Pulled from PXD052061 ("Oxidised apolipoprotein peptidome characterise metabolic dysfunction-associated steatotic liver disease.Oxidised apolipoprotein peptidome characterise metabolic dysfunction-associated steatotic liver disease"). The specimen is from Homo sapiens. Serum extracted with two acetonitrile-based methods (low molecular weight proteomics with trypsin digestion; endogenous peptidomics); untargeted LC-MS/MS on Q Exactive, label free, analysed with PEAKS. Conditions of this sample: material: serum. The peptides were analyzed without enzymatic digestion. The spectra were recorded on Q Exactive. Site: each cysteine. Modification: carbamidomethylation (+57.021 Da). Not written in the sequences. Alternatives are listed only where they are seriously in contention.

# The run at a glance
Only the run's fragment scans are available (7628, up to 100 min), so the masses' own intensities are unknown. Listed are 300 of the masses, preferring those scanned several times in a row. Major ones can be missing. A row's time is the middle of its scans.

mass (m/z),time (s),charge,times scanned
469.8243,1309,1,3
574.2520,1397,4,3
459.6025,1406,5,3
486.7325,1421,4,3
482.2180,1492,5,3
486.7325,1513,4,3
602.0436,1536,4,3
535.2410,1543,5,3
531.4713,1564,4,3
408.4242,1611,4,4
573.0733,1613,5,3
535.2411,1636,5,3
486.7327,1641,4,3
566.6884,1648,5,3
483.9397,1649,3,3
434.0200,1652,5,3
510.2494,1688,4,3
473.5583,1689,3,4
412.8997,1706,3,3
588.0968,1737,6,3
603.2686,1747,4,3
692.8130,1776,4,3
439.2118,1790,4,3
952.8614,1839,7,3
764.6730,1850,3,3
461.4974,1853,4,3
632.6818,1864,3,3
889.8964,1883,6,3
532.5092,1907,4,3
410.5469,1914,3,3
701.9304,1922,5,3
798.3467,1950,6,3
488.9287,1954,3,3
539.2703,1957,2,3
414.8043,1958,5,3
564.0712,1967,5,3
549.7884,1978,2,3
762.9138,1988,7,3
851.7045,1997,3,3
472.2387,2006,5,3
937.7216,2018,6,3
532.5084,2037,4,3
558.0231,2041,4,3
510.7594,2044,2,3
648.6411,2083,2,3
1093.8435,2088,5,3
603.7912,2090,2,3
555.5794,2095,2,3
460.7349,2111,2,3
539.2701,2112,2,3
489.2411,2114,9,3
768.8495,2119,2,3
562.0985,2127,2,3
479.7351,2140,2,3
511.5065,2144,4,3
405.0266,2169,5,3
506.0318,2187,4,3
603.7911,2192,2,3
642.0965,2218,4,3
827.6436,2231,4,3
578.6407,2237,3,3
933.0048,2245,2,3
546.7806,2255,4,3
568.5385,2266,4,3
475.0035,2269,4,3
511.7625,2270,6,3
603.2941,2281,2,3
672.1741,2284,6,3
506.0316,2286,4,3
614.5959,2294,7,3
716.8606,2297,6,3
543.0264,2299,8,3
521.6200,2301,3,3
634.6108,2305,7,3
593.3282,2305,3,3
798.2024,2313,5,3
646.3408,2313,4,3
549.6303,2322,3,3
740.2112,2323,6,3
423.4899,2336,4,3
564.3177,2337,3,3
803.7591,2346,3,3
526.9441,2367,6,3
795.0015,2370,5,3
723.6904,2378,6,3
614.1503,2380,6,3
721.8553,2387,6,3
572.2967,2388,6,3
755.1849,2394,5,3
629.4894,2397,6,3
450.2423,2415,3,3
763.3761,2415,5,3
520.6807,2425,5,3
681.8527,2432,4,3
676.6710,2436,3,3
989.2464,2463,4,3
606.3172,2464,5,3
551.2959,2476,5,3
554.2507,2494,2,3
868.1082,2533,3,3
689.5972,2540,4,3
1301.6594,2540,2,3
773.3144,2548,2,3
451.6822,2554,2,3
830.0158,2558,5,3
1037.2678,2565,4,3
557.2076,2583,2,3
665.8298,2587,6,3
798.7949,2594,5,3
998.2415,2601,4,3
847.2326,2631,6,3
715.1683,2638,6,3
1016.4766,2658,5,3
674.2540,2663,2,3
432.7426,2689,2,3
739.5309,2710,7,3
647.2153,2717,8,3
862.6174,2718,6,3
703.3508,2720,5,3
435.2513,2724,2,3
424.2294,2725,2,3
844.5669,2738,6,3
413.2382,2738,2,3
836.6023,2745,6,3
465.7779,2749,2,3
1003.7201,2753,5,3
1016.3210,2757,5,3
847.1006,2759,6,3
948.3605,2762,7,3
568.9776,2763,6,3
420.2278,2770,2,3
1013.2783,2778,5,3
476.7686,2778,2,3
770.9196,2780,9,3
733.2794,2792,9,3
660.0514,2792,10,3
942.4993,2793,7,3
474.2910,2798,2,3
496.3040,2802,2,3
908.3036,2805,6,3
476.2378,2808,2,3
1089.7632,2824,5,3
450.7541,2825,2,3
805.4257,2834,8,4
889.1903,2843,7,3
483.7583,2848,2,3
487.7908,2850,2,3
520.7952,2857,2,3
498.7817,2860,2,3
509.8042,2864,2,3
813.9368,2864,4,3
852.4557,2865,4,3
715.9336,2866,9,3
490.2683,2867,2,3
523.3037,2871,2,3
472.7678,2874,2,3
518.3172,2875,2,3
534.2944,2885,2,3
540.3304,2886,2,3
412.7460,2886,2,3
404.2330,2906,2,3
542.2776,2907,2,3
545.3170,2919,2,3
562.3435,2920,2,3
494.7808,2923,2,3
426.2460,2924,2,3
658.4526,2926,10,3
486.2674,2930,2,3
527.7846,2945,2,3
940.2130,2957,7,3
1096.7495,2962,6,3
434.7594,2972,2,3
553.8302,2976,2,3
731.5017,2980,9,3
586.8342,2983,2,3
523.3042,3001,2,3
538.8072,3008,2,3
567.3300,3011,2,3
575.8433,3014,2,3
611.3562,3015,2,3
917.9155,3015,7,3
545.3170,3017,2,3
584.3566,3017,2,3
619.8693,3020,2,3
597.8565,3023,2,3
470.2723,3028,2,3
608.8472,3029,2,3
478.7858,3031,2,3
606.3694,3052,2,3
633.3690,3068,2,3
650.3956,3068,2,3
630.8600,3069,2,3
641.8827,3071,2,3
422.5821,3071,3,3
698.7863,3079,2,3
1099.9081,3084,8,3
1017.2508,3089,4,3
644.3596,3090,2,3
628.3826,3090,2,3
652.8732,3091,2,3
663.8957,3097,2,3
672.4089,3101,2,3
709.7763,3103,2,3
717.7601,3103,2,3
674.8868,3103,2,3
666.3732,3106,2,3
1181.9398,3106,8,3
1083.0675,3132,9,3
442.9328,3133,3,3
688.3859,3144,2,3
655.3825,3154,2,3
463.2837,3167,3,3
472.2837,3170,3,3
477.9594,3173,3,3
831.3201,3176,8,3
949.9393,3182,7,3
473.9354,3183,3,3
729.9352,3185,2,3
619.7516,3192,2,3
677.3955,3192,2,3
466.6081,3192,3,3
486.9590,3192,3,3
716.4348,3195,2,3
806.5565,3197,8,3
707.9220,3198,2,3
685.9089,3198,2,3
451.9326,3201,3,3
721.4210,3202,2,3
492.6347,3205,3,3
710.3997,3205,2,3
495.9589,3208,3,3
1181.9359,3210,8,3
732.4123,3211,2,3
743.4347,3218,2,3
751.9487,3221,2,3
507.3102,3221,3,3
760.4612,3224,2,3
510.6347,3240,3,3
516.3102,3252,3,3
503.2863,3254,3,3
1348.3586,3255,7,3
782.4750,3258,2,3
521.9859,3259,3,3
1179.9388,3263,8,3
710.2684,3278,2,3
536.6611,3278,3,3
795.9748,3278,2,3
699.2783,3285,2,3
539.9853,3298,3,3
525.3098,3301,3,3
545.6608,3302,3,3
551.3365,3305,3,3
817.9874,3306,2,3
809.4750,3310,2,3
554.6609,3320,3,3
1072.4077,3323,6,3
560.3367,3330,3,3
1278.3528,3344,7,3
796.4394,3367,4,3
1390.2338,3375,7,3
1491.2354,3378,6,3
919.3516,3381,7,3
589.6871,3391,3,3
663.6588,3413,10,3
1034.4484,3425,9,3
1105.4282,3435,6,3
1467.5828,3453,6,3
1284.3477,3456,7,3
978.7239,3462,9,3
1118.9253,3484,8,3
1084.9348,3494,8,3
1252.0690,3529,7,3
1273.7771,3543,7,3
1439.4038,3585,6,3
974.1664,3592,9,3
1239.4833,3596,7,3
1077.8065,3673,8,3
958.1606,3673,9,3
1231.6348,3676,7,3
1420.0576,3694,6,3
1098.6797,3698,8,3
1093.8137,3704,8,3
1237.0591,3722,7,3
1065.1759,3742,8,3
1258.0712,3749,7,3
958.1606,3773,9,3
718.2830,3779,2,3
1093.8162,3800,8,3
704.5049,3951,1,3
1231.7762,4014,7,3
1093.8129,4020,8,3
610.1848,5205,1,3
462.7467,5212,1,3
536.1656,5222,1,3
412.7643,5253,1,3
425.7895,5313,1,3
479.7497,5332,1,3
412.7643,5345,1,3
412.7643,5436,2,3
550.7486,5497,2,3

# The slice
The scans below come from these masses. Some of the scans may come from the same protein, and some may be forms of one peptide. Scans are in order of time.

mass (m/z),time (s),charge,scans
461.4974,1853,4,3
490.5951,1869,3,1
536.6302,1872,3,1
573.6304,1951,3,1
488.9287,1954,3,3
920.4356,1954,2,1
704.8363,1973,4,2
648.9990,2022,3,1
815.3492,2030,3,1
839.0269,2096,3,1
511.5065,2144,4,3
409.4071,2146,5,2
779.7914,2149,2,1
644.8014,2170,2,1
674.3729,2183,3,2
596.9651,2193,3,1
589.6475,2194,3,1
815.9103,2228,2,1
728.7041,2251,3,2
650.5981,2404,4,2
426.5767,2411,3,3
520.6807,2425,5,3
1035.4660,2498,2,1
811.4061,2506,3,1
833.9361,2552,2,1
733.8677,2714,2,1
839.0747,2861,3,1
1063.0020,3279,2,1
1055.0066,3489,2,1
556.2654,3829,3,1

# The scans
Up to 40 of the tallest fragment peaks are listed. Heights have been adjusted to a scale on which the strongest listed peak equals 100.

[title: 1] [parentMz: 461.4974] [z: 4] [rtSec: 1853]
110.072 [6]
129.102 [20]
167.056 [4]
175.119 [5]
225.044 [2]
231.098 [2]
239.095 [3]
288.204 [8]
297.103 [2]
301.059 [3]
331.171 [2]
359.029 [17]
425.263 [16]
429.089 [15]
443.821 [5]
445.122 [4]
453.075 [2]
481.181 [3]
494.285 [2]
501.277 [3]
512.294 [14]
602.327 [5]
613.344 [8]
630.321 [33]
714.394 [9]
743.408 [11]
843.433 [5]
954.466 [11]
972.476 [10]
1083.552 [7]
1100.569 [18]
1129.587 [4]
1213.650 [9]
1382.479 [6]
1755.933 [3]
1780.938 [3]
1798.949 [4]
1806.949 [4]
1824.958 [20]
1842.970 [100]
Best hit: LSLELASGSGQGLSPDRR [low, 40%]; KSNERKGGRSRSHTRS [very low, 20%]
The evidence is split between these peptides.
Protein: Radial spoke head protein 9 homolog (RSPH9, Q9H1X1), if the peptide is right
Ions assigned, assuming the first: y1+ 175.119 | y5+ 630.321 | b7+ 714.394 | y6+ 743.408 | b12-NH3+ 1083.552 | b12+ 1100.569 | y11+ 1129.587 | b13+ 1213.650 | precursor+ 1842.970

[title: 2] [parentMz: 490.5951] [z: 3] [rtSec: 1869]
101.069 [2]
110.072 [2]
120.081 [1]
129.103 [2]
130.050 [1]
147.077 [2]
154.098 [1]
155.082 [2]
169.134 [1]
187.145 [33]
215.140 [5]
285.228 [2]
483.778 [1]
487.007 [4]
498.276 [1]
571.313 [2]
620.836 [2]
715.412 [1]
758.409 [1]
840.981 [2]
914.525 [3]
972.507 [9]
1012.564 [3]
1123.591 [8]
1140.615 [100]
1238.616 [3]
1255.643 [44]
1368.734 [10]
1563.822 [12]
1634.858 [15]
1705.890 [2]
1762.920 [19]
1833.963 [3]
Best hit: TLDPERLGREGVQ [high, 99%]
Protein: Complement C3 (C3, P01024)
Ions assigned: y1-NH3+ 130.050 | y1+ 147.077 | a2+ 187.145 | b2+ 215.140 | y8+ 914.525 | y10-NH3+ 1123.591 | y10+ 1140.615 | y11-NH3+ 1238.616 | y11+ 1255.643 | y12+ 1368.734

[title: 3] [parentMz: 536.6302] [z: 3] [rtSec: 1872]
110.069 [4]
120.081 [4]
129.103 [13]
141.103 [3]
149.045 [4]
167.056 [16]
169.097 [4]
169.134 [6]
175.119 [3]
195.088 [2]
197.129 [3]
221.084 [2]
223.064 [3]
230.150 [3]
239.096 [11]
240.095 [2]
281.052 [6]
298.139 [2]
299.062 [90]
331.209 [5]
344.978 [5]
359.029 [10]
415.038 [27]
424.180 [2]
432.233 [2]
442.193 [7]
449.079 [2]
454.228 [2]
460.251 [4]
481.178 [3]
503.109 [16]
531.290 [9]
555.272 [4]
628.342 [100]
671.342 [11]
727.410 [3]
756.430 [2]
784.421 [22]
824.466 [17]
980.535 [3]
Best hit: TKPAASDLPVPAEGVR [high, 99%]
Protein: Caldesmon (CALD1, Q05682)
Ions assigned: internal PA-CO 141.103 | internal PA 169.097 | internal PV-CO 169.134 | y1+ 175.119 | internal PV 197.129 | b2+ 230.150 | internal PAE 298.139 | y3+ 331.209 | b9-H2O++ 432.233 | internal PAASD 442.193 | internal PAEGV 454.228 | y4+ 460.251 | y5+ 531.290 | y6+ 628.342 | b7+ 671.342 | y7+ 727.410 | a8+ 756.430 | b8+ 784.421 | y8+ 824.466 | b10+ 980.535

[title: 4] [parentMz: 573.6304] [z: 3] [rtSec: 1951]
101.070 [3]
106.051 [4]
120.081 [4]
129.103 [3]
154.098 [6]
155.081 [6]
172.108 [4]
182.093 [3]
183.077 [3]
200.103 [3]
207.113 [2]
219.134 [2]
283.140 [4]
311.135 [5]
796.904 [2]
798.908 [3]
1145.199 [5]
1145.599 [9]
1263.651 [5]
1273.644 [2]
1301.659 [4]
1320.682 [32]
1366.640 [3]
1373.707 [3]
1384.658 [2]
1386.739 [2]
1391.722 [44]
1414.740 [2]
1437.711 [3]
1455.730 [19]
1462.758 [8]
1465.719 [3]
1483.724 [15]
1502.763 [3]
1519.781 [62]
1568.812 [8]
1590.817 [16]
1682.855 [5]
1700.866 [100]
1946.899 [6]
Best hit: QAGAAGSRMNFRPGVLS [high, 99%]
Protein: Inter-alpha-trypsin inhibitor heavy chain H4 (ITIH4, Q14624)
Ions assigned: a1+ 101.070 | y1+ 106.051 | F immonium 120.081 | internal PG 155.081 | a2+ 172.108 | b2-H2O+ 182.093 | b2-NH3+ 183.077 | b2+ 200.103 | y2+ 219.134 | b4-NH3+ 311.135 | b16-NH3++ 798.908 | y11+ 1263.651 | y12+ 1320.682 | y13-H2O+ 1373.707 | b14-NH3+ 1384.658 | y13+ 1391.722 | y14+ 1462.758 | b15-NH3+ 1483.724 | y15-NH3+ 1502.763 | y15+ 1519.781 | y16+ 1590.817

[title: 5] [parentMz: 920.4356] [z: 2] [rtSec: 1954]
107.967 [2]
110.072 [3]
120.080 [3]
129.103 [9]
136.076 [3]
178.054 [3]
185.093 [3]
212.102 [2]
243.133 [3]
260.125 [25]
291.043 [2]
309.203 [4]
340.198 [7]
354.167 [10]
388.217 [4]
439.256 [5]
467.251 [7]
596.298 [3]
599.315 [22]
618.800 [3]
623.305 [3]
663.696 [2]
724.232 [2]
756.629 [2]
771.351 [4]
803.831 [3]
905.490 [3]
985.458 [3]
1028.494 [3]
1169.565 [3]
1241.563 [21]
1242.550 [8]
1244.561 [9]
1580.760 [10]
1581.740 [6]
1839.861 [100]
Best hit: [Gln->pyro-Glu]-QEILESEEKGDPNKPSG [high, 99%]
Protein: PDZ and LIM domain protein 1 (PDLIM1, O00151)
Ions assigned: y3+ 260.125 | internal PNK 340.198 | b3+ 354.167 | y4+ 388.217 | a4+ 439.256 | b4+ 467.251 | b5+ 596.298 | y6+ 599.315 | y8+ 771.351 | y10+ 1028.494 | b11+ 1241.563 | y12+ 1244.561 | b14+ 1580.760 | precursor+ 1839.861

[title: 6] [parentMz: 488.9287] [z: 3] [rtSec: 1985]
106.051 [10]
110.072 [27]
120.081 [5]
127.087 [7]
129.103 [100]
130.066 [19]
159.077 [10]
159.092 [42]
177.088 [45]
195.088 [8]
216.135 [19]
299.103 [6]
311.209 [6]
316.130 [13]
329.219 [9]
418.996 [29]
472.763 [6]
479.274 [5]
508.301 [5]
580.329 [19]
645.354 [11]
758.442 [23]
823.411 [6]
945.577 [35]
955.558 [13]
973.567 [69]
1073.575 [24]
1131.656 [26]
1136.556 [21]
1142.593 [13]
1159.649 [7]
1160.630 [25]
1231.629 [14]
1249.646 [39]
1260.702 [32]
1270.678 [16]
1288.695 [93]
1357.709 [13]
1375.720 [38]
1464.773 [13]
Best hit: SKITHRIHWESA [high, 99%]
Protein: Complement C3 (C3, P01024)
Ions assigned: H immonium 110.072 | y2-H2O+ 159.077 | W immonium 159.092 | y2+ 177.088 | b2+ 216.135 | b3-H2O+ 311.209 | internal WE 316.130 | b3+ 329.219 | internal ITHR 508.301 | b9++ 580.329 | a8+ 945.577 | b8-H2O+ 955.558 | b8+ 973.567 | a9+ 1131.656 | y9+ 1136.556 | b9+ 1159.649 | y10-H2O+ 1231.629 | y10+ 1249.646 | a10+ 1260.702 | b10-H2O+ 1270.678 | b10+ 1288.695 | b11-H2O+ 1357.709 | b11+ 1375.720 | precursor+ 1464.773

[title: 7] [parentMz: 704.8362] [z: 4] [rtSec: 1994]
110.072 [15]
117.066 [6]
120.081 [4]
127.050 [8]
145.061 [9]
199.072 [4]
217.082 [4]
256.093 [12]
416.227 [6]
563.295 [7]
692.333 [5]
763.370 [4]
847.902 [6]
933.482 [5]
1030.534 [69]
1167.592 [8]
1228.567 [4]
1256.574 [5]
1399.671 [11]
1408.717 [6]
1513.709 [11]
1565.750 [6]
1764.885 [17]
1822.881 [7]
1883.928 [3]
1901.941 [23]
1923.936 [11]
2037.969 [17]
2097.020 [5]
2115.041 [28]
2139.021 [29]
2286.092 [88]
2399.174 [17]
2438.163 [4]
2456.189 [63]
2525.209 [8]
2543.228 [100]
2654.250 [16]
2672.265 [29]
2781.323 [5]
Best hit: GSESAVFHGFFSM[Oxidation]PEMRCQKLELL [very low, 35%]; GSESAVFHGFFSMPEM[Oxidation]RCQKLELL [very low, 25%]
Too few site-determining ions to place the modification firmly.
Protein: Integrin alpha-3 (ITGA3, P26006), if the peptide is right
Ions assigned, assuming the first: H immonium 110.072 | a2+ 117.066 | F immonium 120.081 | b2-H2O+ 127.050 | b2+ 145.061 | internal SE-H2O 199.072 | internal SE 217.082 | b3-H2O+ 256.093 | y17+ 2139.021 | y18+ 2286.092 | y20+ 2456.189 | y21-H2O+ 2525.209 | y21+ 2543.228 | y22-H2O+ 2654.250 | y22+ 2672.265

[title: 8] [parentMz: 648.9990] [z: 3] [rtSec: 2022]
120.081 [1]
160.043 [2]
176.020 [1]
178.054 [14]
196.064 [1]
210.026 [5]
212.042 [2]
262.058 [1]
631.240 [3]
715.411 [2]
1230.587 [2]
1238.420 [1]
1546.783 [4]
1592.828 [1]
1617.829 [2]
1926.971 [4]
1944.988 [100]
Best hit: [Gln->pyro-Glu]-QAGAAGSRMNFRPGVLSSR [low, 60%]
Protein: Inter-alpha-trypsin inhibitor heavy chain H4 (ITIH4, Q14624), if the peptide is right
Ions assigned: F immonium 120.081 | y7+ 715.411 | b12+ 1230.587 | y14-NH3+ 1546.783 | y15-NH3+ 1617.829 | precursor+ 1944.988

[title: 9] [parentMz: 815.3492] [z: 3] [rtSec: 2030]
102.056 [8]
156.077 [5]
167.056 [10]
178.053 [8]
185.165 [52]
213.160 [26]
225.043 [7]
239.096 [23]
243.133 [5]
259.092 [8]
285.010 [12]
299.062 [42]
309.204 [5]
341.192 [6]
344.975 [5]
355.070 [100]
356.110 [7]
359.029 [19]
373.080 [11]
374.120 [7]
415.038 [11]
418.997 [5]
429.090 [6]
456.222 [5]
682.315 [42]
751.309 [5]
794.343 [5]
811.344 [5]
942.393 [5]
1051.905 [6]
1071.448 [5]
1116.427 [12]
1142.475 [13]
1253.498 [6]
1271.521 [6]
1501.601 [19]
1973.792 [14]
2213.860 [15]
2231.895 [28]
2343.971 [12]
Best hit: VLEEDEEVTEEAEMEPEDKGH [high, 99%]
Protein: Tubulin beta-1 chain (TUBB1, Q9H4B7)
Ions assigned: E immonium 102.056 | y1+ 156.077 | a2+ 185.165 | b2+ 213.160 | internal LE 243.133 | internal EE 259.092 | y3+ 341.192 | internal EED-H2O 356.110 | internal EED 374.120 | y4+ 456.222 | y6+ 682.315 | y13++ 751.309 | y7-NH3+ 794.343 | y7+ 811.344 | y8+ 942.393 | y18++ 1051.905 | y9+ 1071.448 | y19++ 1116.427 | y10+ 1142.475 | y11-H2O+ 1253.498 | y11+ 1271.521 | y13+ 1501.601 | y17+ 1973.792 | y19-H2O+ 2213.860 | b19+ 2231.895

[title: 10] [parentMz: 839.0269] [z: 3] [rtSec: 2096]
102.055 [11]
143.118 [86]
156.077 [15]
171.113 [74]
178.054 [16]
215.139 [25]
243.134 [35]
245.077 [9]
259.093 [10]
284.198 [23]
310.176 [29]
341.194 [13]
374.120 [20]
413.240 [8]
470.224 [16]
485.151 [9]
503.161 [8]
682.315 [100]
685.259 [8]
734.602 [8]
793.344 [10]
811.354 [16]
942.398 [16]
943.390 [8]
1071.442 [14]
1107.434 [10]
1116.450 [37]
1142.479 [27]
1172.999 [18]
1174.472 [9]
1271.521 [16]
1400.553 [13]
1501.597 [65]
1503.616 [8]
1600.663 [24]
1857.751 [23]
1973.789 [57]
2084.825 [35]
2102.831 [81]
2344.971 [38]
Against scan 9, this peptide measures about 71.03 Da heavier. Recurring here: scan 9's y7+, y8+, y9+, y10+, y11+, y13+, y17+ and y19++. Moved by the same mass: that scan's b2+ to 284.198 (b3+ here).
Best hit: AVLEEDEEVTEEAEMEPEDKGH [high, 99%]
Protein: Tubulin beta-1 chain (TUBB1, Q9H4B7)
Ions assigned: E immonium 102.055 | a2+ 143.118 | y1+ 156.077 | b2+ 171.113 | internal LE-CO 215.139 | internal LE 243.134 | internal ED 245.077 | internal EE 259.093 | b3+ 284.198 | y3+ 341.194 | internal EED 374.120 | b4+ 413.240 | internal PEDK 470.224 | internal EEDE 503.161 | y6+ 682.315 | y7-H2O+ 793.344 | y7+ 811.354 | y8+ 942.398 | y9+ 1071.442 | y19-H2O++ 1107.434 | y19++ 1116.450 | y10+ 1142.479 | y11+ 1271.521 | y12+ 1400.553 | y13+ 1501.597 | y14+ 1600.663 | y17+ 1973.789 | y18-H2O+ 2084.825 | y18+ 2102.831 | y20+ 2344.971

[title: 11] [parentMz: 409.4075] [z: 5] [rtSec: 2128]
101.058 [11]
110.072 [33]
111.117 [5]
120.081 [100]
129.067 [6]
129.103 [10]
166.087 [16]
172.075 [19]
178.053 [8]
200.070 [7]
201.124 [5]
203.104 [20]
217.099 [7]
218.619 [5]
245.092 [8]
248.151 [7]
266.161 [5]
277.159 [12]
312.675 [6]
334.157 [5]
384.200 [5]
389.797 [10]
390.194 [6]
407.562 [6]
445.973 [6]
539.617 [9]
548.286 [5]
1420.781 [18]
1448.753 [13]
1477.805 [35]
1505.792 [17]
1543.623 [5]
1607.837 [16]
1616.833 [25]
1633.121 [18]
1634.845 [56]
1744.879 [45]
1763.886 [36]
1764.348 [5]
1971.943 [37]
Best hit: HKSEVAHRFKDLGEENF [fairly high, 90%]
Protein: Albumin (ALB, P02768)
Ions assigned: H immonium 110.072 | F immonium 120.081 | y1+ 166.087 | b2-H2O+ 248.151 | b2+ 266.161 | b10+++ 407.562 | a13+ 1477.805 | b13+ 1505.792 | b14-H2O+ 1616.833 | b14+ 1634.845 | b15+ 1763.886

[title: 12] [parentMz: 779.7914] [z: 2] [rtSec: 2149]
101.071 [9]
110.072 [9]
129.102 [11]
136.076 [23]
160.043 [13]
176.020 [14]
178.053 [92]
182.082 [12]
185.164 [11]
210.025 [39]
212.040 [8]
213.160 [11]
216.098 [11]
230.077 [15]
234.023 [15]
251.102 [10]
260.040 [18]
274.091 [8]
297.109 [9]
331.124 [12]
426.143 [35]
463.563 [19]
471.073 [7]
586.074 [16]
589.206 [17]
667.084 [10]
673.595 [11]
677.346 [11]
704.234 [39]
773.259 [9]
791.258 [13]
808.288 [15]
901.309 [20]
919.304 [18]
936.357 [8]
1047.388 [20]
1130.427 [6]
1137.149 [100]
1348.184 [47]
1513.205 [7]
Best hit: [Acetyl]-MDHYDSQQTNDY [high, 99%]
Protein: Alpha-actinin-1 (ACTN1, P12814)
Ions assigned: Q immonium 101.071 | H immonium 110.072 | Y immonium 136.076 | y1+ 182.082 | y2+ 297.109 | internal DSQ 331.124 | b3+ 426.143 | b4+ 589.206 | b5+ 704.234 | b6-H2O+ 773.259 | b6+ 791.258 | b7-H2O+ 901.309 | b8+ 1047.388 | b9-H2O+ 1130.427

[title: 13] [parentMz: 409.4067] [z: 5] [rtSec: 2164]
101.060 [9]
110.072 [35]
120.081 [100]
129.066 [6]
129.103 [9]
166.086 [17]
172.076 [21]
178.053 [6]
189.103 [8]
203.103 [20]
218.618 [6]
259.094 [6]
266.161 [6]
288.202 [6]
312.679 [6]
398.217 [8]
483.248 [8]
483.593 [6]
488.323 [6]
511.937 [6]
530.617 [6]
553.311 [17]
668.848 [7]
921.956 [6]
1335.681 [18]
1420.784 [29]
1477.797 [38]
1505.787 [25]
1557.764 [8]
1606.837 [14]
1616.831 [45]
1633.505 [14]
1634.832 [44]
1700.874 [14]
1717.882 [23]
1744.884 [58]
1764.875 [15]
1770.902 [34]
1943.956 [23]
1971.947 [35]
The same precursor as scan 11. The peaks in common include that scan's b2+, b13+, b14+ and y1+.
Best hit: HKSEVAHRFKDLGEENF [fairly high, 90%]
Protein: Albumin (ALB, P02768)
Ions assigned: H immonium 110.072 | F immonium 120.081 | y1+ 166.086 | b2+ 266.161 | b12+++ 483.593 | b11+ 1335.681 | a13+ 1477.797 | b13+ 1505.787 | a14+ 1606.837 | b14-H2O+ 1616.831 | b14+ 1634.832

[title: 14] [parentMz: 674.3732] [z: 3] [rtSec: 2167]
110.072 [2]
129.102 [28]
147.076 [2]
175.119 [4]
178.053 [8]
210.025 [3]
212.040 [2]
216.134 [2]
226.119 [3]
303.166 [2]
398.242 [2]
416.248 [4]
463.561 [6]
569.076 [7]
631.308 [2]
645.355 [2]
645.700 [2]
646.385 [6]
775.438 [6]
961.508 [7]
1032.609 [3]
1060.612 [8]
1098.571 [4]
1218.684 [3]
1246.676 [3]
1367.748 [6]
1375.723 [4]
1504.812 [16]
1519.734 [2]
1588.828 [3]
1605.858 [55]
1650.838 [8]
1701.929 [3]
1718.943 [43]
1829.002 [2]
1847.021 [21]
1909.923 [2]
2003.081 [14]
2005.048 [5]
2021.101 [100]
Best hit: SSKITHRIHWESASLLR [high, 99%]
Protein: Complement C3 (C3, P01024)
Ions assigned: H immonium 110.072 | a2+ 147.076 | y1+ 175.119 | internal SK 216.134 | b3+ 303.166 | b4-H2O+ 398.242 | b4+ 416.248 | y6+ 646.385 | y7+ 775.438 | y8+ 961.508 | a9+ 1032.609 | b9+ 1060.612 | y9+ 1098.571 | a10+ 1218.684 | b10+ 1246.676 | y11+ 1367.748 | b11+ 1375.723 | y12+ 1504.812 | y13-NH3+ 1588.828 | y13+ 1605.858 | y14-NH3+ 1701.929 | y14+ 1718.943 | b16-H2O+ 1829.002 | precursor+ 2021.101

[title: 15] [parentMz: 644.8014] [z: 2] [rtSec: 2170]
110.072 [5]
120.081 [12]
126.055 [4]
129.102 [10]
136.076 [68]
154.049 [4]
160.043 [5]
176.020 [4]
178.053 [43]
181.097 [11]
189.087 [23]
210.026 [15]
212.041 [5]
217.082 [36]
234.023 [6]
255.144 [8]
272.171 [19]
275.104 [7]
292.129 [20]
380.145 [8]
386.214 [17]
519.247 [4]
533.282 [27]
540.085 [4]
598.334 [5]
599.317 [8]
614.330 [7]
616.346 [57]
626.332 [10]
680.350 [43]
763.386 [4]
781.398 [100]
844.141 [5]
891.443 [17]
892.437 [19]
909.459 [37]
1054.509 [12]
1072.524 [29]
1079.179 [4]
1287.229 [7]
Best hit: SEYQTFFNPR [high, 99%]
Protein: Prothrombin (F2, P00734)
Ions assigned: F immonium 120.081 | Y immonium 136.076 | a2+ 189.087 | b2+ 217.082 | y2-NH3+ 255.144 | y2+ 272.171 | internal YQ 292.129 | b3+ 380.145 | y3+ 386.214 | y4+ 533.282 | y5+ 680.350 | y6-H2O+ 763.386 | y6+ 781.398 | y7-H2O+ 891.443 | y7-NH3+ 892.437 | y7+ 909.459 | y8-H2O+ 1054.509 | y8+ 1072.524

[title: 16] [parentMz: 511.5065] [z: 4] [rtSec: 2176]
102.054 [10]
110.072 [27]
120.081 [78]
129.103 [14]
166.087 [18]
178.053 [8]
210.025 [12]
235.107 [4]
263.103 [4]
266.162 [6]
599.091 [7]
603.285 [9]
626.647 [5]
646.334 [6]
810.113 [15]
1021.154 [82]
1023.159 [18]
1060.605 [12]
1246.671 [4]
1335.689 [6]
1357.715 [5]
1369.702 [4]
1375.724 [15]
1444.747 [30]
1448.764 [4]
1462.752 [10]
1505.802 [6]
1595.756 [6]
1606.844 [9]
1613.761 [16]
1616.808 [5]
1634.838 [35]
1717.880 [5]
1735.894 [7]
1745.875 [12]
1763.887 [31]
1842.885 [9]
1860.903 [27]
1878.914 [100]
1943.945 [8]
The same neutral mass as scan 13, at another charge and at about the same time. Shared peaks include that scan's b2+, b11+, b13+, b14+ and y1+.
Best hit: HKSEVAHRFKDLGEENF [fairly high, 90%]
Protein: Albumin (ALB, P02768)
Ions assigned: E immonium 102.054 | H immonium 110.072 | F immonium 120.081 | y1+ 166.087 | y2-NH3+ 263.103 | b2+ 266.162 | b16+++ 626.647 | b11+ 1335.689 | b12+ 1448.764 | b13+ 1505.802 | a14+ 1606.844 | b14+ 1634.838 | a15+ 1735.894 | b15-H2O+ 1745.875 | b15+ 1763.887 | b16-NH3+ 1860.903

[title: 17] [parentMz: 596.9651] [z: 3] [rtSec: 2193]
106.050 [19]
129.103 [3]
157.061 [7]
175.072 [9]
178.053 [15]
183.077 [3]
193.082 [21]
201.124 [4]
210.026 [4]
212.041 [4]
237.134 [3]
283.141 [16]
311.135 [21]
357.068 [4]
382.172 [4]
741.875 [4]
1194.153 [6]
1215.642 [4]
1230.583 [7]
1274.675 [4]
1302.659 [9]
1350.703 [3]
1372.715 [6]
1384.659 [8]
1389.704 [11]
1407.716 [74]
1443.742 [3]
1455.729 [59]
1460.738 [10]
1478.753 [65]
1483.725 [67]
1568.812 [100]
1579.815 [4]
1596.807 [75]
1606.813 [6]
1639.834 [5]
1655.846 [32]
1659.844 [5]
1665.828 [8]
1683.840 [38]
Best hit: [Gln->pyro-Glu]-QAGAAGSRMNFRPGVLSS [high, 99%]
Protein: Inter-alpha-trypsin inhibitor heavy chain H4 (ITIH4, Q14624)
Ions assigned: y1+ 106.050 | y2-H2O+ 175.072 | b2+ 183.077 | y2+ 193.082 | internal LS 201.124 | a4+ 283.141 | b4+ 311.135 | b5+ 382.172 | b12+ 1230.583 | y12+ 1350.703 | b14+ 1384.659 | y13-H2O+ 1389.704 | y13+ 1407.716 | a15+ 1455.729 | y14-H2O+ 1460.738 | y14+ 1478.753 | b15+ 1483.725 | a16+ 1568.812 | b16+ 1596.807 | y16+ 1606.813 | a17+ 1655.846 | y17-H2O+ 1659.844 | b17-H2O+ 1665.828 | b17+ 1683.840

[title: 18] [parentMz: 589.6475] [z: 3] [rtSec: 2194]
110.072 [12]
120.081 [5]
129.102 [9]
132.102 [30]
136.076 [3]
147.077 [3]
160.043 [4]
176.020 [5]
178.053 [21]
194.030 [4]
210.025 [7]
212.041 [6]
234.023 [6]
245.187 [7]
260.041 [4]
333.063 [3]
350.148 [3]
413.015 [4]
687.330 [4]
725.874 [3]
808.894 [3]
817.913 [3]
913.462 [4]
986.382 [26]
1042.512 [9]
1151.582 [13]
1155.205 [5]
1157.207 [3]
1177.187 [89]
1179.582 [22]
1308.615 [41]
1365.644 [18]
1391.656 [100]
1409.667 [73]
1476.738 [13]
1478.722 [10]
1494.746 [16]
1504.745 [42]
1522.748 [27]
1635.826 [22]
Best hit: TLREQGVEEHETLLL [high, 99%]
Protein: Talin-1 (TLN1, Q9Y490)
Ions assigned: H immonium 110.072 | y1+ 132.102 | y2+ 245.187 | b8+ 913.462 | b9+ 1042.512 | a10+ 1151.582 | b10+ 1179.582 | b11+ 1308.615 | b12-H2O+ 1391.656 | b12+ 1409.667 | a13+ 1494.746 | b13-H2O+ 1504.745 | b13+ 1522.748 | b14+ 1635.826

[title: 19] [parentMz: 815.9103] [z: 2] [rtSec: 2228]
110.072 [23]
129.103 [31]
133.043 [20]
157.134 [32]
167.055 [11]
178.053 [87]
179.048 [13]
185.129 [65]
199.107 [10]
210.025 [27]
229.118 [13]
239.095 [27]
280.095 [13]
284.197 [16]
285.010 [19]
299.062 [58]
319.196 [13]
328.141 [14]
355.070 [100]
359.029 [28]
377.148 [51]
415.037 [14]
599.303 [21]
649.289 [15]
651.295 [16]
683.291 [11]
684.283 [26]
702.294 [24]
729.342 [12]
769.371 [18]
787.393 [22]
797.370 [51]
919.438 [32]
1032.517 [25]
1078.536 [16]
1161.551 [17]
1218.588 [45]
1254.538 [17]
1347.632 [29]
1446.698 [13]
Best hit: ALVEGEIAEEAAEKAT [fairly high, 90%]
Protein: Caveolae-associated protein 2 (CAVIN2, O95810)
Ions assigned: a2+ 157.134 | b2+ 185.129 | b3+ 284.197 | y3+ 319.196 | b6+ 599.303 | y9+ 919.438 | y10+ 1032.517 | y11+ 1161.551 | y12+ 1218.588 | y13+ 1347.632 | y14+ 1446.698

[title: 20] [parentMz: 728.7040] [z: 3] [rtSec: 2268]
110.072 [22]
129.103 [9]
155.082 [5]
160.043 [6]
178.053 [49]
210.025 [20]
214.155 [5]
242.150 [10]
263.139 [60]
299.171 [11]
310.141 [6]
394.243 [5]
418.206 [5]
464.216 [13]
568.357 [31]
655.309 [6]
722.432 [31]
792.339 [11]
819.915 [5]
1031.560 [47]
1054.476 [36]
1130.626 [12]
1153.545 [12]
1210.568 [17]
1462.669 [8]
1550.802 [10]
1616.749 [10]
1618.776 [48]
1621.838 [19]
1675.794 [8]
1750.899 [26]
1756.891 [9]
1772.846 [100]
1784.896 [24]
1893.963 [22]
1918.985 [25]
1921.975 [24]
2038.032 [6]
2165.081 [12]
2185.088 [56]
Best hit: RQLGLPGPPDVPDHAAYHPF [fairly high, 90%]
Protein: Inter-alpha-trypsin inhibitor heavy chain H4 (ITIH4, Q14624)
Ions assigned: H immonium 110.072 | internal PG 155.082 | internal QL-CO 214.155 | internal QL 242.150 | y2+ 263.139 | internal QLG 299.171 | internal PPD 310.141 | internal PGPPD 464.216 | b5+ 568.357 | b7+ 722.432 | b10+ 1031.560 | y9+ 1054.476 | b11+ 1130.626 | y10+ 1153.545 | y13+ 1462.669 | b15+ 1550.802 | y15+ 1616.749 | b16+ 1621.838 | b17+ 1784.896 | a18+ 1893.963 | b18+ 1921.975

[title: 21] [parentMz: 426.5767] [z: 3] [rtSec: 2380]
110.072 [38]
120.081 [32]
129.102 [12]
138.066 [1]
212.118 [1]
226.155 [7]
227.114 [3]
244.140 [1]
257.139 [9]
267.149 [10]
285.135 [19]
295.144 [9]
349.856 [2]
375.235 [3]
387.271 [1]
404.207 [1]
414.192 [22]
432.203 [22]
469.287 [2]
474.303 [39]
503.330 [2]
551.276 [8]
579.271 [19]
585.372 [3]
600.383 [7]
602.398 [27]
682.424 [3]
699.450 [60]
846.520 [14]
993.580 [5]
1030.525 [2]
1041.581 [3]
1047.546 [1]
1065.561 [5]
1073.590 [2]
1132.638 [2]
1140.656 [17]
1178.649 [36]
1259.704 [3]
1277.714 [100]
Best hit: HFFFPKSRIV [high, 99%]
Protein: Clusterin (CLU, P10909)
Ions assigned: H immonium 110.072 | F immonium 120.081 | internal PK 226.155 | internal SR 244.140 | a2+ 257.139 | internal FF-CO 267.149 | b2+ 285.135 | internal FF 295.144 | y3+ 387.271 | a3+ 404.207 | b3-H2O+ 414.192 | b3+ 432.203 | internal PKSR 469.287 | y4+ 474.303 | a4+ 551.276 | b4+ 579.271 | y5-NH3+ 585.372 | y5+ 602.398 | y6-NH3+ 682.424 | y6+ 699.450 | y7+ 846.520 | y8+ 993.580 | b8-NH3+ 1030.525 | b8+ 1047.546 | y9+ 1140.656 | precursor+ 1277.714

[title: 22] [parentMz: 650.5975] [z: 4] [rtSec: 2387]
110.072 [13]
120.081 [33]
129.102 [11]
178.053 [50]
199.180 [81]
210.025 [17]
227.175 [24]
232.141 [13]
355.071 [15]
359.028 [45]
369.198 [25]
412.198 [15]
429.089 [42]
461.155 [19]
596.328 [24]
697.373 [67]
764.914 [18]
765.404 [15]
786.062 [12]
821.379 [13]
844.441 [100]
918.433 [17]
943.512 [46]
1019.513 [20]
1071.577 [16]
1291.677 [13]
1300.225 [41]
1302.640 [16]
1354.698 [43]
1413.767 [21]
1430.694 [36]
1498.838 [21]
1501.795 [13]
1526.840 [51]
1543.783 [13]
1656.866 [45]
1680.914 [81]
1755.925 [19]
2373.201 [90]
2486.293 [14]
Best hit: IIGGQKAKMGNFPWQVFTNIHGR [high, 99%]
Protein: Complement C1r subcomponent (C1R, P00736)
Ions assigned: H immonium 110.072 | F immonium 120.081 | a2+ 199.180 | b2+ 227.175 | y2+ 232.141 | y3+ 369.198 | internal PWQ 412.198 | y5+ 596.328 | y6+ 697.373 | b14++ 764.914 | y7+ 844.441 | y8+ 943.512 | y9+ 1071.577 | y11+ 1354.698 | b15+ 1656.866 | b16+ 1755.925 | y21+ 2373.201 | y22+ 2486.293

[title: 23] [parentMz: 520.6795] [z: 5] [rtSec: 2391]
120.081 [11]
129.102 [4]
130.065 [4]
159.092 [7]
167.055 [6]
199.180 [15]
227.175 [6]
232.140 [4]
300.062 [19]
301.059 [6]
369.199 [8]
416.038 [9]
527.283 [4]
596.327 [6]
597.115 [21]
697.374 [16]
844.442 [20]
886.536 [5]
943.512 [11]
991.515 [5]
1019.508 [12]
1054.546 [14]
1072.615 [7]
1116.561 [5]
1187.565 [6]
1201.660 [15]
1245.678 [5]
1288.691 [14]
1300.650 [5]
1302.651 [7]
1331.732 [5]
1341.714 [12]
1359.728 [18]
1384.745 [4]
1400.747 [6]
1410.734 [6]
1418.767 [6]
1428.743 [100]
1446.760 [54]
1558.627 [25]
The same neutral mass as scan 22, at another charge and at about the same time. The peaks in common include that scan's b2+, y2+, y3+, y5+, y6+, y7+ and y8+.
Best hit: IIGGQKAKMGNFPWQVFTNIHGR [fairly high, 90%]
Protein: Complement C1r subcomponent (C1R, P00736)
Ions assigned: F immonium 120.081 | W immonium 159.092 | a2+ 199.180 | b2+ 227.175 | y2+ 232.140 | y3+ 369.199 | y9-H2O++ 527.283 | y5+ 596.327 | y6+ 697.374 | y7+ 844.442 | y8+ 943.512 | y9-NH3+ 1054.546 | b12+ 1245.678

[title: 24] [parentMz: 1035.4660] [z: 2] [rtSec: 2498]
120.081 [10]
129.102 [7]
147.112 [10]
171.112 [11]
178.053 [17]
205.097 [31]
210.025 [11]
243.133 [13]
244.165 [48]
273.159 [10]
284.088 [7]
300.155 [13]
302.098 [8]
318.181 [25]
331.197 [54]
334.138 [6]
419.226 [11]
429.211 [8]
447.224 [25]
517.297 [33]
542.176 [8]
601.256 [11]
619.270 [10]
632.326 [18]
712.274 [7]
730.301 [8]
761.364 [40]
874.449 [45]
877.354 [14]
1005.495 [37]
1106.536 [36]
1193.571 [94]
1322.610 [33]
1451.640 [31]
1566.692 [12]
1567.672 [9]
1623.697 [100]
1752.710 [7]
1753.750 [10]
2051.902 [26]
Best hit: FGLEGDEESTMLEDSVSPK [high, 99%]
Protein: Talin-1 (TLN1, Q9Y490)
Ions assigned: F immonium 120.081 | y1-H2O+ 129.102 | y1+ 147.112 | internal GL 171.112 | b2+ 205.097 | internal LE 243.133 | y2+ 244.165 | internal EGD-H2O 284.088 | internal GLE 300.155 | internal EGD 302.098 | b3+ 318.181 | y3+ 331.197 | a4+ 419.226 | b4-H2O+ 429.211 | b4+ 447.224 | y5+ 517.297 | b6-H2O+ 601.256 | b6+ 619.270 | y6+ 632.326 | b7-H2O+ 730.301 | y7+ 761.364 | y8+ 874.449 | b8+ 877.354 | y9+ 1005.495 | y10+ 1106.536 | y11+ 1193.571 | y12+ 1322.610 | y13+ 1451.640 | y14+ 1566.692 | y15+ 1623.697

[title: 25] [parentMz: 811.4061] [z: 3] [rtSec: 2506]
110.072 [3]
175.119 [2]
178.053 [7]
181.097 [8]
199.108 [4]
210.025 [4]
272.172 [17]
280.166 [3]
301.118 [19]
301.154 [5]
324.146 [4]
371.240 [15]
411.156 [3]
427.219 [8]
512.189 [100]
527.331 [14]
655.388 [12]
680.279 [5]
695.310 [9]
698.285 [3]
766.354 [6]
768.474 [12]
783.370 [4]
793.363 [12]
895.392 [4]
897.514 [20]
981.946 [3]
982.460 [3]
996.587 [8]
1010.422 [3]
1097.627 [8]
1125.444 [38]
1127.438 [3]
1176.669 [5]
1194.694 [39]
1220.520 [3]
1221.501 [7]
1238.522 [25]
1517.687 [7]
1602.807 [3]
Best hit: PPNNSNAAEDDLPTVELQGVVPR [high, 99%]
Protein: Coagulation factor XIII A chain (F13A1, P00488)
Ions assigned: y1+ 175.119 | internal PT-H2O 181.097 | internal PT 199.108 | y2+ 272.172 | y3+ 371.240 | internal DLPT 427.219 | y5+ 527.331 | y6+ 655.388 | b7+ 695.310 | b8+ 766.354 | y7+ 768.474 | b9+ 895.392 | y8+ 897.514 | y9+ 996.587 | b10+ 1010.422 | y10+ 1097.627 | b11+ 1125.444 | y11-H2O+ 1176.669 | y11+ 1194.694 | b12-H2O+ 1220.520 | b12-NH3+ 1221.501 | b12+ 1238.522 | b15-H2O+ 1517.687

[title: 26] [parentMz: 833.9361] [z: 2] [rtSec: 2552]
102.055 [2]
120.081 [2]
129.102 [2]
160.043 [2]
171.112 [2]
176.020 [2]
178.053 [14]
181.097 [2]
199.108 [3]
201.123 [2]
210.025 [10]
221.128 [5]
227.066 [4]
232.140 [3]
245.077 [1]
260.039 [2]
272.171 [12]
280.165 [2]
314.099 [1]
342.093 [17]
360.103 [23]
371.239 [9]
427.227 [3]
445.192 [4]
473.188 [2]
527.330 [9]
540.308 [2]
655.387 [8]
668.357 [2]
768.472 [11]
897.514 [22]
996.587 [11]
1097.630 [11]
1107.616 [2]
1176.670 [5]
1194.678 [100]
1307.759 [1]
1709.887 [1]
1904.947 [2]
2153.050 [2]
Compared with scan 25, the neutral mass is about 765.34 Da lighter. Recurring here: that scan's y3+, y5+, y6+, y7+, y8+, y9+, y10+ and y11+. Shifted by that mass: that scan's b10+ to 245.077 (b2+ here), b11+ to 360.103 (b3+ here), b12+ to 473.188 (b4+ here).
Best hit: EDDLPTVELQGVVPR [high, 99%]
Protein: Coagulation factor XIII A chain (F13A1, P00488)
Ions assigned: a1+ 102.055 | internal PT-CO 171.112 | internal PT-H2O 181.097 | internal PT 199.108 | internal TV 201.123 | b2-H2O+ 227.066 | b2+ 245.077 | y2+ 272.171 | b3-H2O+ 342.093 | b3+ 360.103 | y3+ 371.239 | a4+ 445.192 | b4+ 473.188 | y5+ 527.330 | y10-H2O++ 540.308 | y6+ 655.387 | internal PTVELQ 668.357 | y7+ 768.472 | y8+ 897.514 | y9+ 996.587 | y10+ 1097.630 | y11-H2O+ 1176.670 | y11+ 1194.678 | y12+ 1307.759

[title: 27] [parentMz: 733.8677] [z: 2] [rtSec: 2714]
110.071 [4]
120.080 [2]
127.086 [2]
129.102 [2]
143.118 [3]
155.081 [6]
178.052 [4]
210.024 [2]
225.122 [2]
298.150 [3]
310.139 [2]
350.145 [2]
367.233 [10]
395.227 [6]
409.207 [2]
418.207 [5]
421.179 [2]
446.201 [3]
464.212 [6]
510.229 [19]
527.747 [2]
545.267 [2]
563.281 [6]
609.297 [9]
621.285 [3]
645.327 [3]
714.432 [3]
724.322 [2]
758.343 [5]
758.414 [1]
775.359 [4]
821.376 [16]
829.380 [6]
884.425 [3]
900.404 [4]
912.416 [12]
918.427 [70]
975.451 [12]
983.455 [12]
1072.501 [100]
Best hit: [Gln->pyro-Glu]-QLGLPGPPDVPDHAA [high, 99%]
Protein: Inter-alpha-trypsin inhibitor heavy chain H4 (ITIH4, Q14624)
Ions assigned: H immonium 110.071 | internal PG-CO 127.086 | internal PG 155.081 | b2+ 225.122 | y3+ 298.150 | internal PPD 310.139 | internal PDH 350.145 | a4+ 367.233 | b4+ 395.227 | internal PPDV 409.207 | internal PDHA 421.179 | internal PGPPD 464.212 | y5+ 510.229 | y11-H2O++ 527.747 | internal PGPPDV 563.281 | y6+ 609.297 | internal PPDVPD 621.285 | y7+ 724.322 | y8+ 821.376 | y9+ 918.427 | y10+ 975.451 | y11+ 1072.501

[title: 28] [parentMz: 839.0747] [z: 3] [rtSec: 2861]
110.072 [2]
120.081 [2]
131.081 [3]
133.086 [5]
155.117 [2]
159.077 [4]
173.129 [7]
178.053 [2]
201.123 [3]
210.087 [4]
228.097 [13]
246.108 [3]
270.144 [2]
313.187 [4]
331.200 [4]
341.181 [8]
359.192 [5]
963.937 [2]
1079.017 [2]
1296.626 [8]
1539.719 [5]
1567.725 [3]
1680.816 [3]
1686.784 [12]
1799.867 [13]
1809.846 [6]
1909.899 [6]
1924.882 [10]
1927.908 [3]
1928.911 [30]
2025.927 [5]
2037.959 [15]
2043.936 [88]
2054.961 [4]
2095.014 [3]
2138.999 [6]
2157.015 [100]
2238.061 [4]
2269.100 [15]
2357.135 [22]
Best hit: ASSIIDELFQDRFFTREPQDT [fairly high, 90%]
Protein: Clusterin (CLU, P10909)
Ions assigned: F immonium 120.081 | a2+ 131.081 | b2+ 159.077 | internal SI-CO 173.129 | internal SI 201.123 | b3-H2O+ 228.097 | b3+ 246.108 | a4+ 331.200 | b4-H2O+ 341.181 | b4+ 359.192 | y17++ 1079.017 | y10+ 1296.626 | y12+ 1539.719 | y13+ 1686.784 | y14+ 1799.867 | y15+ 1928.911 | y16-H2O+ 2025.927 | y16+ 2043.936 | y17-H2O+ 2138.999 | y17+ 2157.015 | y19+ 2357.135

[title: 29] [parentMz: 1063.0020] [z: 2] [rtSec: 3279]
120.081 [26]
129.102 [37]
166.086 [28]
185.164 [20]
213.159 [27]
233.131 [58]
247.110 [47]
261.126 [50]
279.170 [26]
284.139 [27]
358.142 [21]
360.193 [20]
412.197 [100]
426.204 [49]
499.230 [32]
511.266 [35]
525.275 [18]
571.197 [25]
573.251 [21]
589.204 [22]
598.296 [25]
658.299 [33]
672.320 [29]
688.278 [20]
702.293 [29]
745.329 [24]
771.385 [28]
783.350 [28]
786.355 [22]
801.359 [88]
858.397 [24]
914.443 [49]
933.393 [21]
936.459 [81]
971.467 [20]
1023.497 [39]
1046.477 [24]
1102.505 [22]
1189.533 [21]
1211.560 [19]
Best hit: IVEGSDAEIGMSPWQVM[Oxidation]LF [high, 99%]
Protein: Prothrombin (F2, P00734)
Ions assigned: F immonium 120.081 | y1+ 166.086 | a2+ 185.164 | b2+ 213.159 | internal M[Oxidation]L-CO 233.131 | internal VM[Oxidation] 247.110 | internal M[Oxidation]L 261.126 | y2+ 279.170 | internal PW 284.139 | internal VM[Oxidation]L 360.193 | internal PWQ 412.197 | y3+ 426.204 | internal SPWQ 499.230 | internal PWQV 511.266 | y4+ 525.275 | internal PWQVM[Oxidation] 658.299 | b7+ 672.320 | internal PWQVM[Oxidation]L 771.385 | b8-H2O+ 783.350 | b8+ 801.359 | b9+ 914.443 | y7+ 936.459 | b10+ 971.467 | y8+ 1023.497 | b11+ 1102.505 | b12+ 1189.533 | y10+ 1211.560

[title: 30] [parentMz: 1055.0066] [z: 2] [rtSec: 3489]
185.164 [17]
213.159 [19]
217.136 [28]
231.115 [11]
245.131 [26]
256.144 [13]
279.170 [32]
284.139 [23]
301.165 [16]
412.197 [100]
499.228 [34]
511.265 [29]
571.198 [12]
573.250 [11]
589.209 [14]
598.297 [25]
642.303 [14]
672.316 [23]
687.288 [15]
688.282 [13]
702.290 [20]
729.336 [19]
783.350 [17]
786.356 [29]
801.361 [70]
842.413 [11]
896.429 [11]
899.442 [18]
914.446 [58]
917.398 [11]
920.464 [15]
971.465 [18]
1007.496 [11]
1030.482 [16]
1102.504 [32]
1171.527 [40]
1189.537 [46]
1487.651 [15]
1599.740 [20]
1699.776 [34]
Against scan 29, this peptide measures about 15.99 Da lighter. Recurring here: that scan's b2+, b7+, b8+, b9+, b10+, b11+, b12+ and y2+. Moved by the same mass: scan 29's y7+ to 920.464, y8+ to 1007.496.
Best hit: IVEGSDAEIGMSPWQVMLF [high, 99%]
Protein: Prothrombin (F2, P00734)
Ions assigned: a2+ 185.164 | b2+ 213.159 | internal ML-CO 217.136 | internal VM 231.115 | internal ML 245.131 | internal PW-CO 256.144 | y2+ 279.170 | internal PW 284.139 | internal PWQ 412.197 | internal SPWQ 499.228 | internal PWQV 511.265 | internal PWQVM 642.303 | b7+ 672.316 | b8-H2O+ 783.350 | b8+ 801.361 | b9-H2O+ 896.429 | b9+ 914.446 | y7+ 920.464 | b10+ 971.465 | y8+ 1007.496 | b11+ 1102.504 | b12-H2O+ 1171.527 | b12+ 1189.537

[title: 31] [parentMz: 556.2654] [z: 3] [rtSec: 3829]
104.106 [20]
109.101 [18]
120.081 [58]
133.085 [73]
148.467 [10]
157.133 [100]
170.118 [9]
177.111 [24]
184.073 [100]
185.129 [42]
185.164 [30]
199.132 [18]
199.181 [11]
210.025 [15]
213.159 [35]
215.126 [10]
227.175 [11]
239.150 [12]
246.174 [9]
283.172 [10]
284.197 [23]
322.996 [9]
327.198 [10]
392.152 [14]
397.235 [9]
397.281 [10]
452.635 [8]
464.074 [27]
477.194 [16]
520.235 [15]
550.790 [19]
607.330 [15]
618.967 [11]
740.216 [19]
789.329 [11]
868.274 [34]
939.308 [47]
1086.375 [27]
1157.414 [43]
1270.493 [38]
Best hit: ALVLADAGLCCIDEF [low, 60%]
Protein: DNA helicase MCM9 (MCM9, Q9NXL9), if the peptide is right
Ions assigned: F immonium 120.081 | a2+ 157.133 | b2+ 185.129 | b3+ 284.197 | y3-H2O+ 392.152 | b4+ 397.281 | y11+ 1270.493

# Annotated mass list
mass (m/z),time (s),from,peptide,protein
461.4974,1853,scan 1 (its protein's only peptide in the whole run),LSLELASGSGQGLSPDRR (only a guess),"RSPH9, if the peptide is right (rests on one peptide)"
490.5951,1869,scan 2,TLDPERLGREGVQ,C3
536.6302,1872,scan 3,TKPAASDLPVPAEGVR,CALD1
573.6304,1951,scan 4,QAGAAGSRMNFRPGVLS,ITIH4
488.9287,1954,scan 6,SKITHRIHWESA,C3
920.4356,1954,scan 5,[Gln->pyro-Glu]-QEILESEEKGDPNKPSG,PDLIM1
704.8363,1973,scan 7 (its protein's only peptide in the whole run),GSESAVFHGFFSM[Oxidation]PEMRCQKLELL (only a guess),"ITGA3, if the peptide is right (rests on one peptide)"
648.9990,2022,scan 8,[Gln->pyro-Glu]-QAGAAGSRMNFRPGVLSSR (uncertain),"ITIH4, if the peptide is right"
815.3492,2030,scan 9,VLEEDEEVTEEAEMEPEDKGH,TUBB1
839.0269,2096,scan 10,AVLEEDEEVTEEAEMEPEDKGH,TUBB1
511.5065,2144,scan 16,HKSEVAHRFKDLGEENF,ALB
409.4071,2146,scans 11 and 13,HKSEVAHRFKDLGEENF,ALB
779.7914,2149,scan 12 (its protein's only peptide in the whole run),[Acetyl]-MDHYDSQQTNDY,ACTN1 (rests on one peptide)
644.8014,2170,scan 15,SEYQTFFNPR,F2
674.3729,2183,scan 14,SSKITHRIHWESASLLR,C3
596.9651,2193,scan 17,[Gln->pyro-Glu]-QAGAAGSRMNFRPGVLSS,ITIH4
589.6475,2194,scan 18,TLREQGVEEHETLLL,TLN1
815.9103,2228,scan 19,ALVEGEIAEEAAEKAT,CAVIN2
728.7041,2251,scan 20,RQLGLPGPPDVPDHAAYHPF,ITIH4
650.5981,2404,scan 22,IIGGQKAKMGNFPWQVFTNIHGR,C1R
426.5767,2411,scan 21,HFFFPKSRIV,CLU
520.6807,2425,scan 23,IIGGQKAKMGNFPWQVFTNIHGR,C1R
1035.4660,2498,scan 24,FGLEGDEESTMLEDSVSPK,TLN1
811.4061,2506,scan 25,PPNNSNAAEDDLPTVELQGVVPR,F13A1
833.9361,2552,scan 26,EDDLPTVELQGVVPR,F13A1
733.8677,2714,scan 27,[Gln->pyro-Glu]-QLGLPGPPDVPDHAA,ITIH4
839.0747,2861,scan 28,ASSIIDELFQDRFFTREPQDT,CLU
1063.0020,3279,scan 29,IVEGSDAEIGMSPWQVM[Oxidation]LF,F2
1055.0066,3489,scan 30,IVEGSDAEIGMSPWQVMLF,F2
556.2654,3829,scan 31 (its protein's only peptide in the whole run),ALVLADAGLCCIDEF (uncertain),"MCM9, if the peptide is right (rests on one peptide)"

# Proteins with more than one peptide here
- Scans 2, 6 and 14: 3 peptides of Complement C3 (C3, P01024). These scans cover residues 946-958 and 1304-1320 of its 1663 residues.
- Scans 4, 17, 20 and 27: 4 peptides of Inter-alpha-trypsin inhibitor heavy chain H4 (ITIH4, Q14624). These scans cover residues 650-687 of its 930 residues. Scan 8 may belong here too.
- Scans 9 and 10: 2 peptides of Tubulin beta-1 chain (TUBB1, Q9H4B7). These scans cover residues 430-451 of its 451 residues.
- Scans 15, 29 and 30: 2 peptides of Prothrombin (F2, P00734). These scans cover residues 318-327 and 364-382 of its 622 residues.
- Scans 18 and 24: 2 peptides of Talin-1 (TLN1, Q9Y490). These scans cover residues 179-193 and 409-427 of its 2541 residues.
- Scans 21 and 28: 2 peptides of Clusterin (CLU, P10909). These scans cover residues 183-203 and 217-226 of its 449 residues.
- Scans 25 and 26: 2 peptides of Coagulation factor XIII A chain (F13A1, P00488). These scans cover residues 16-38 of its 732 residues.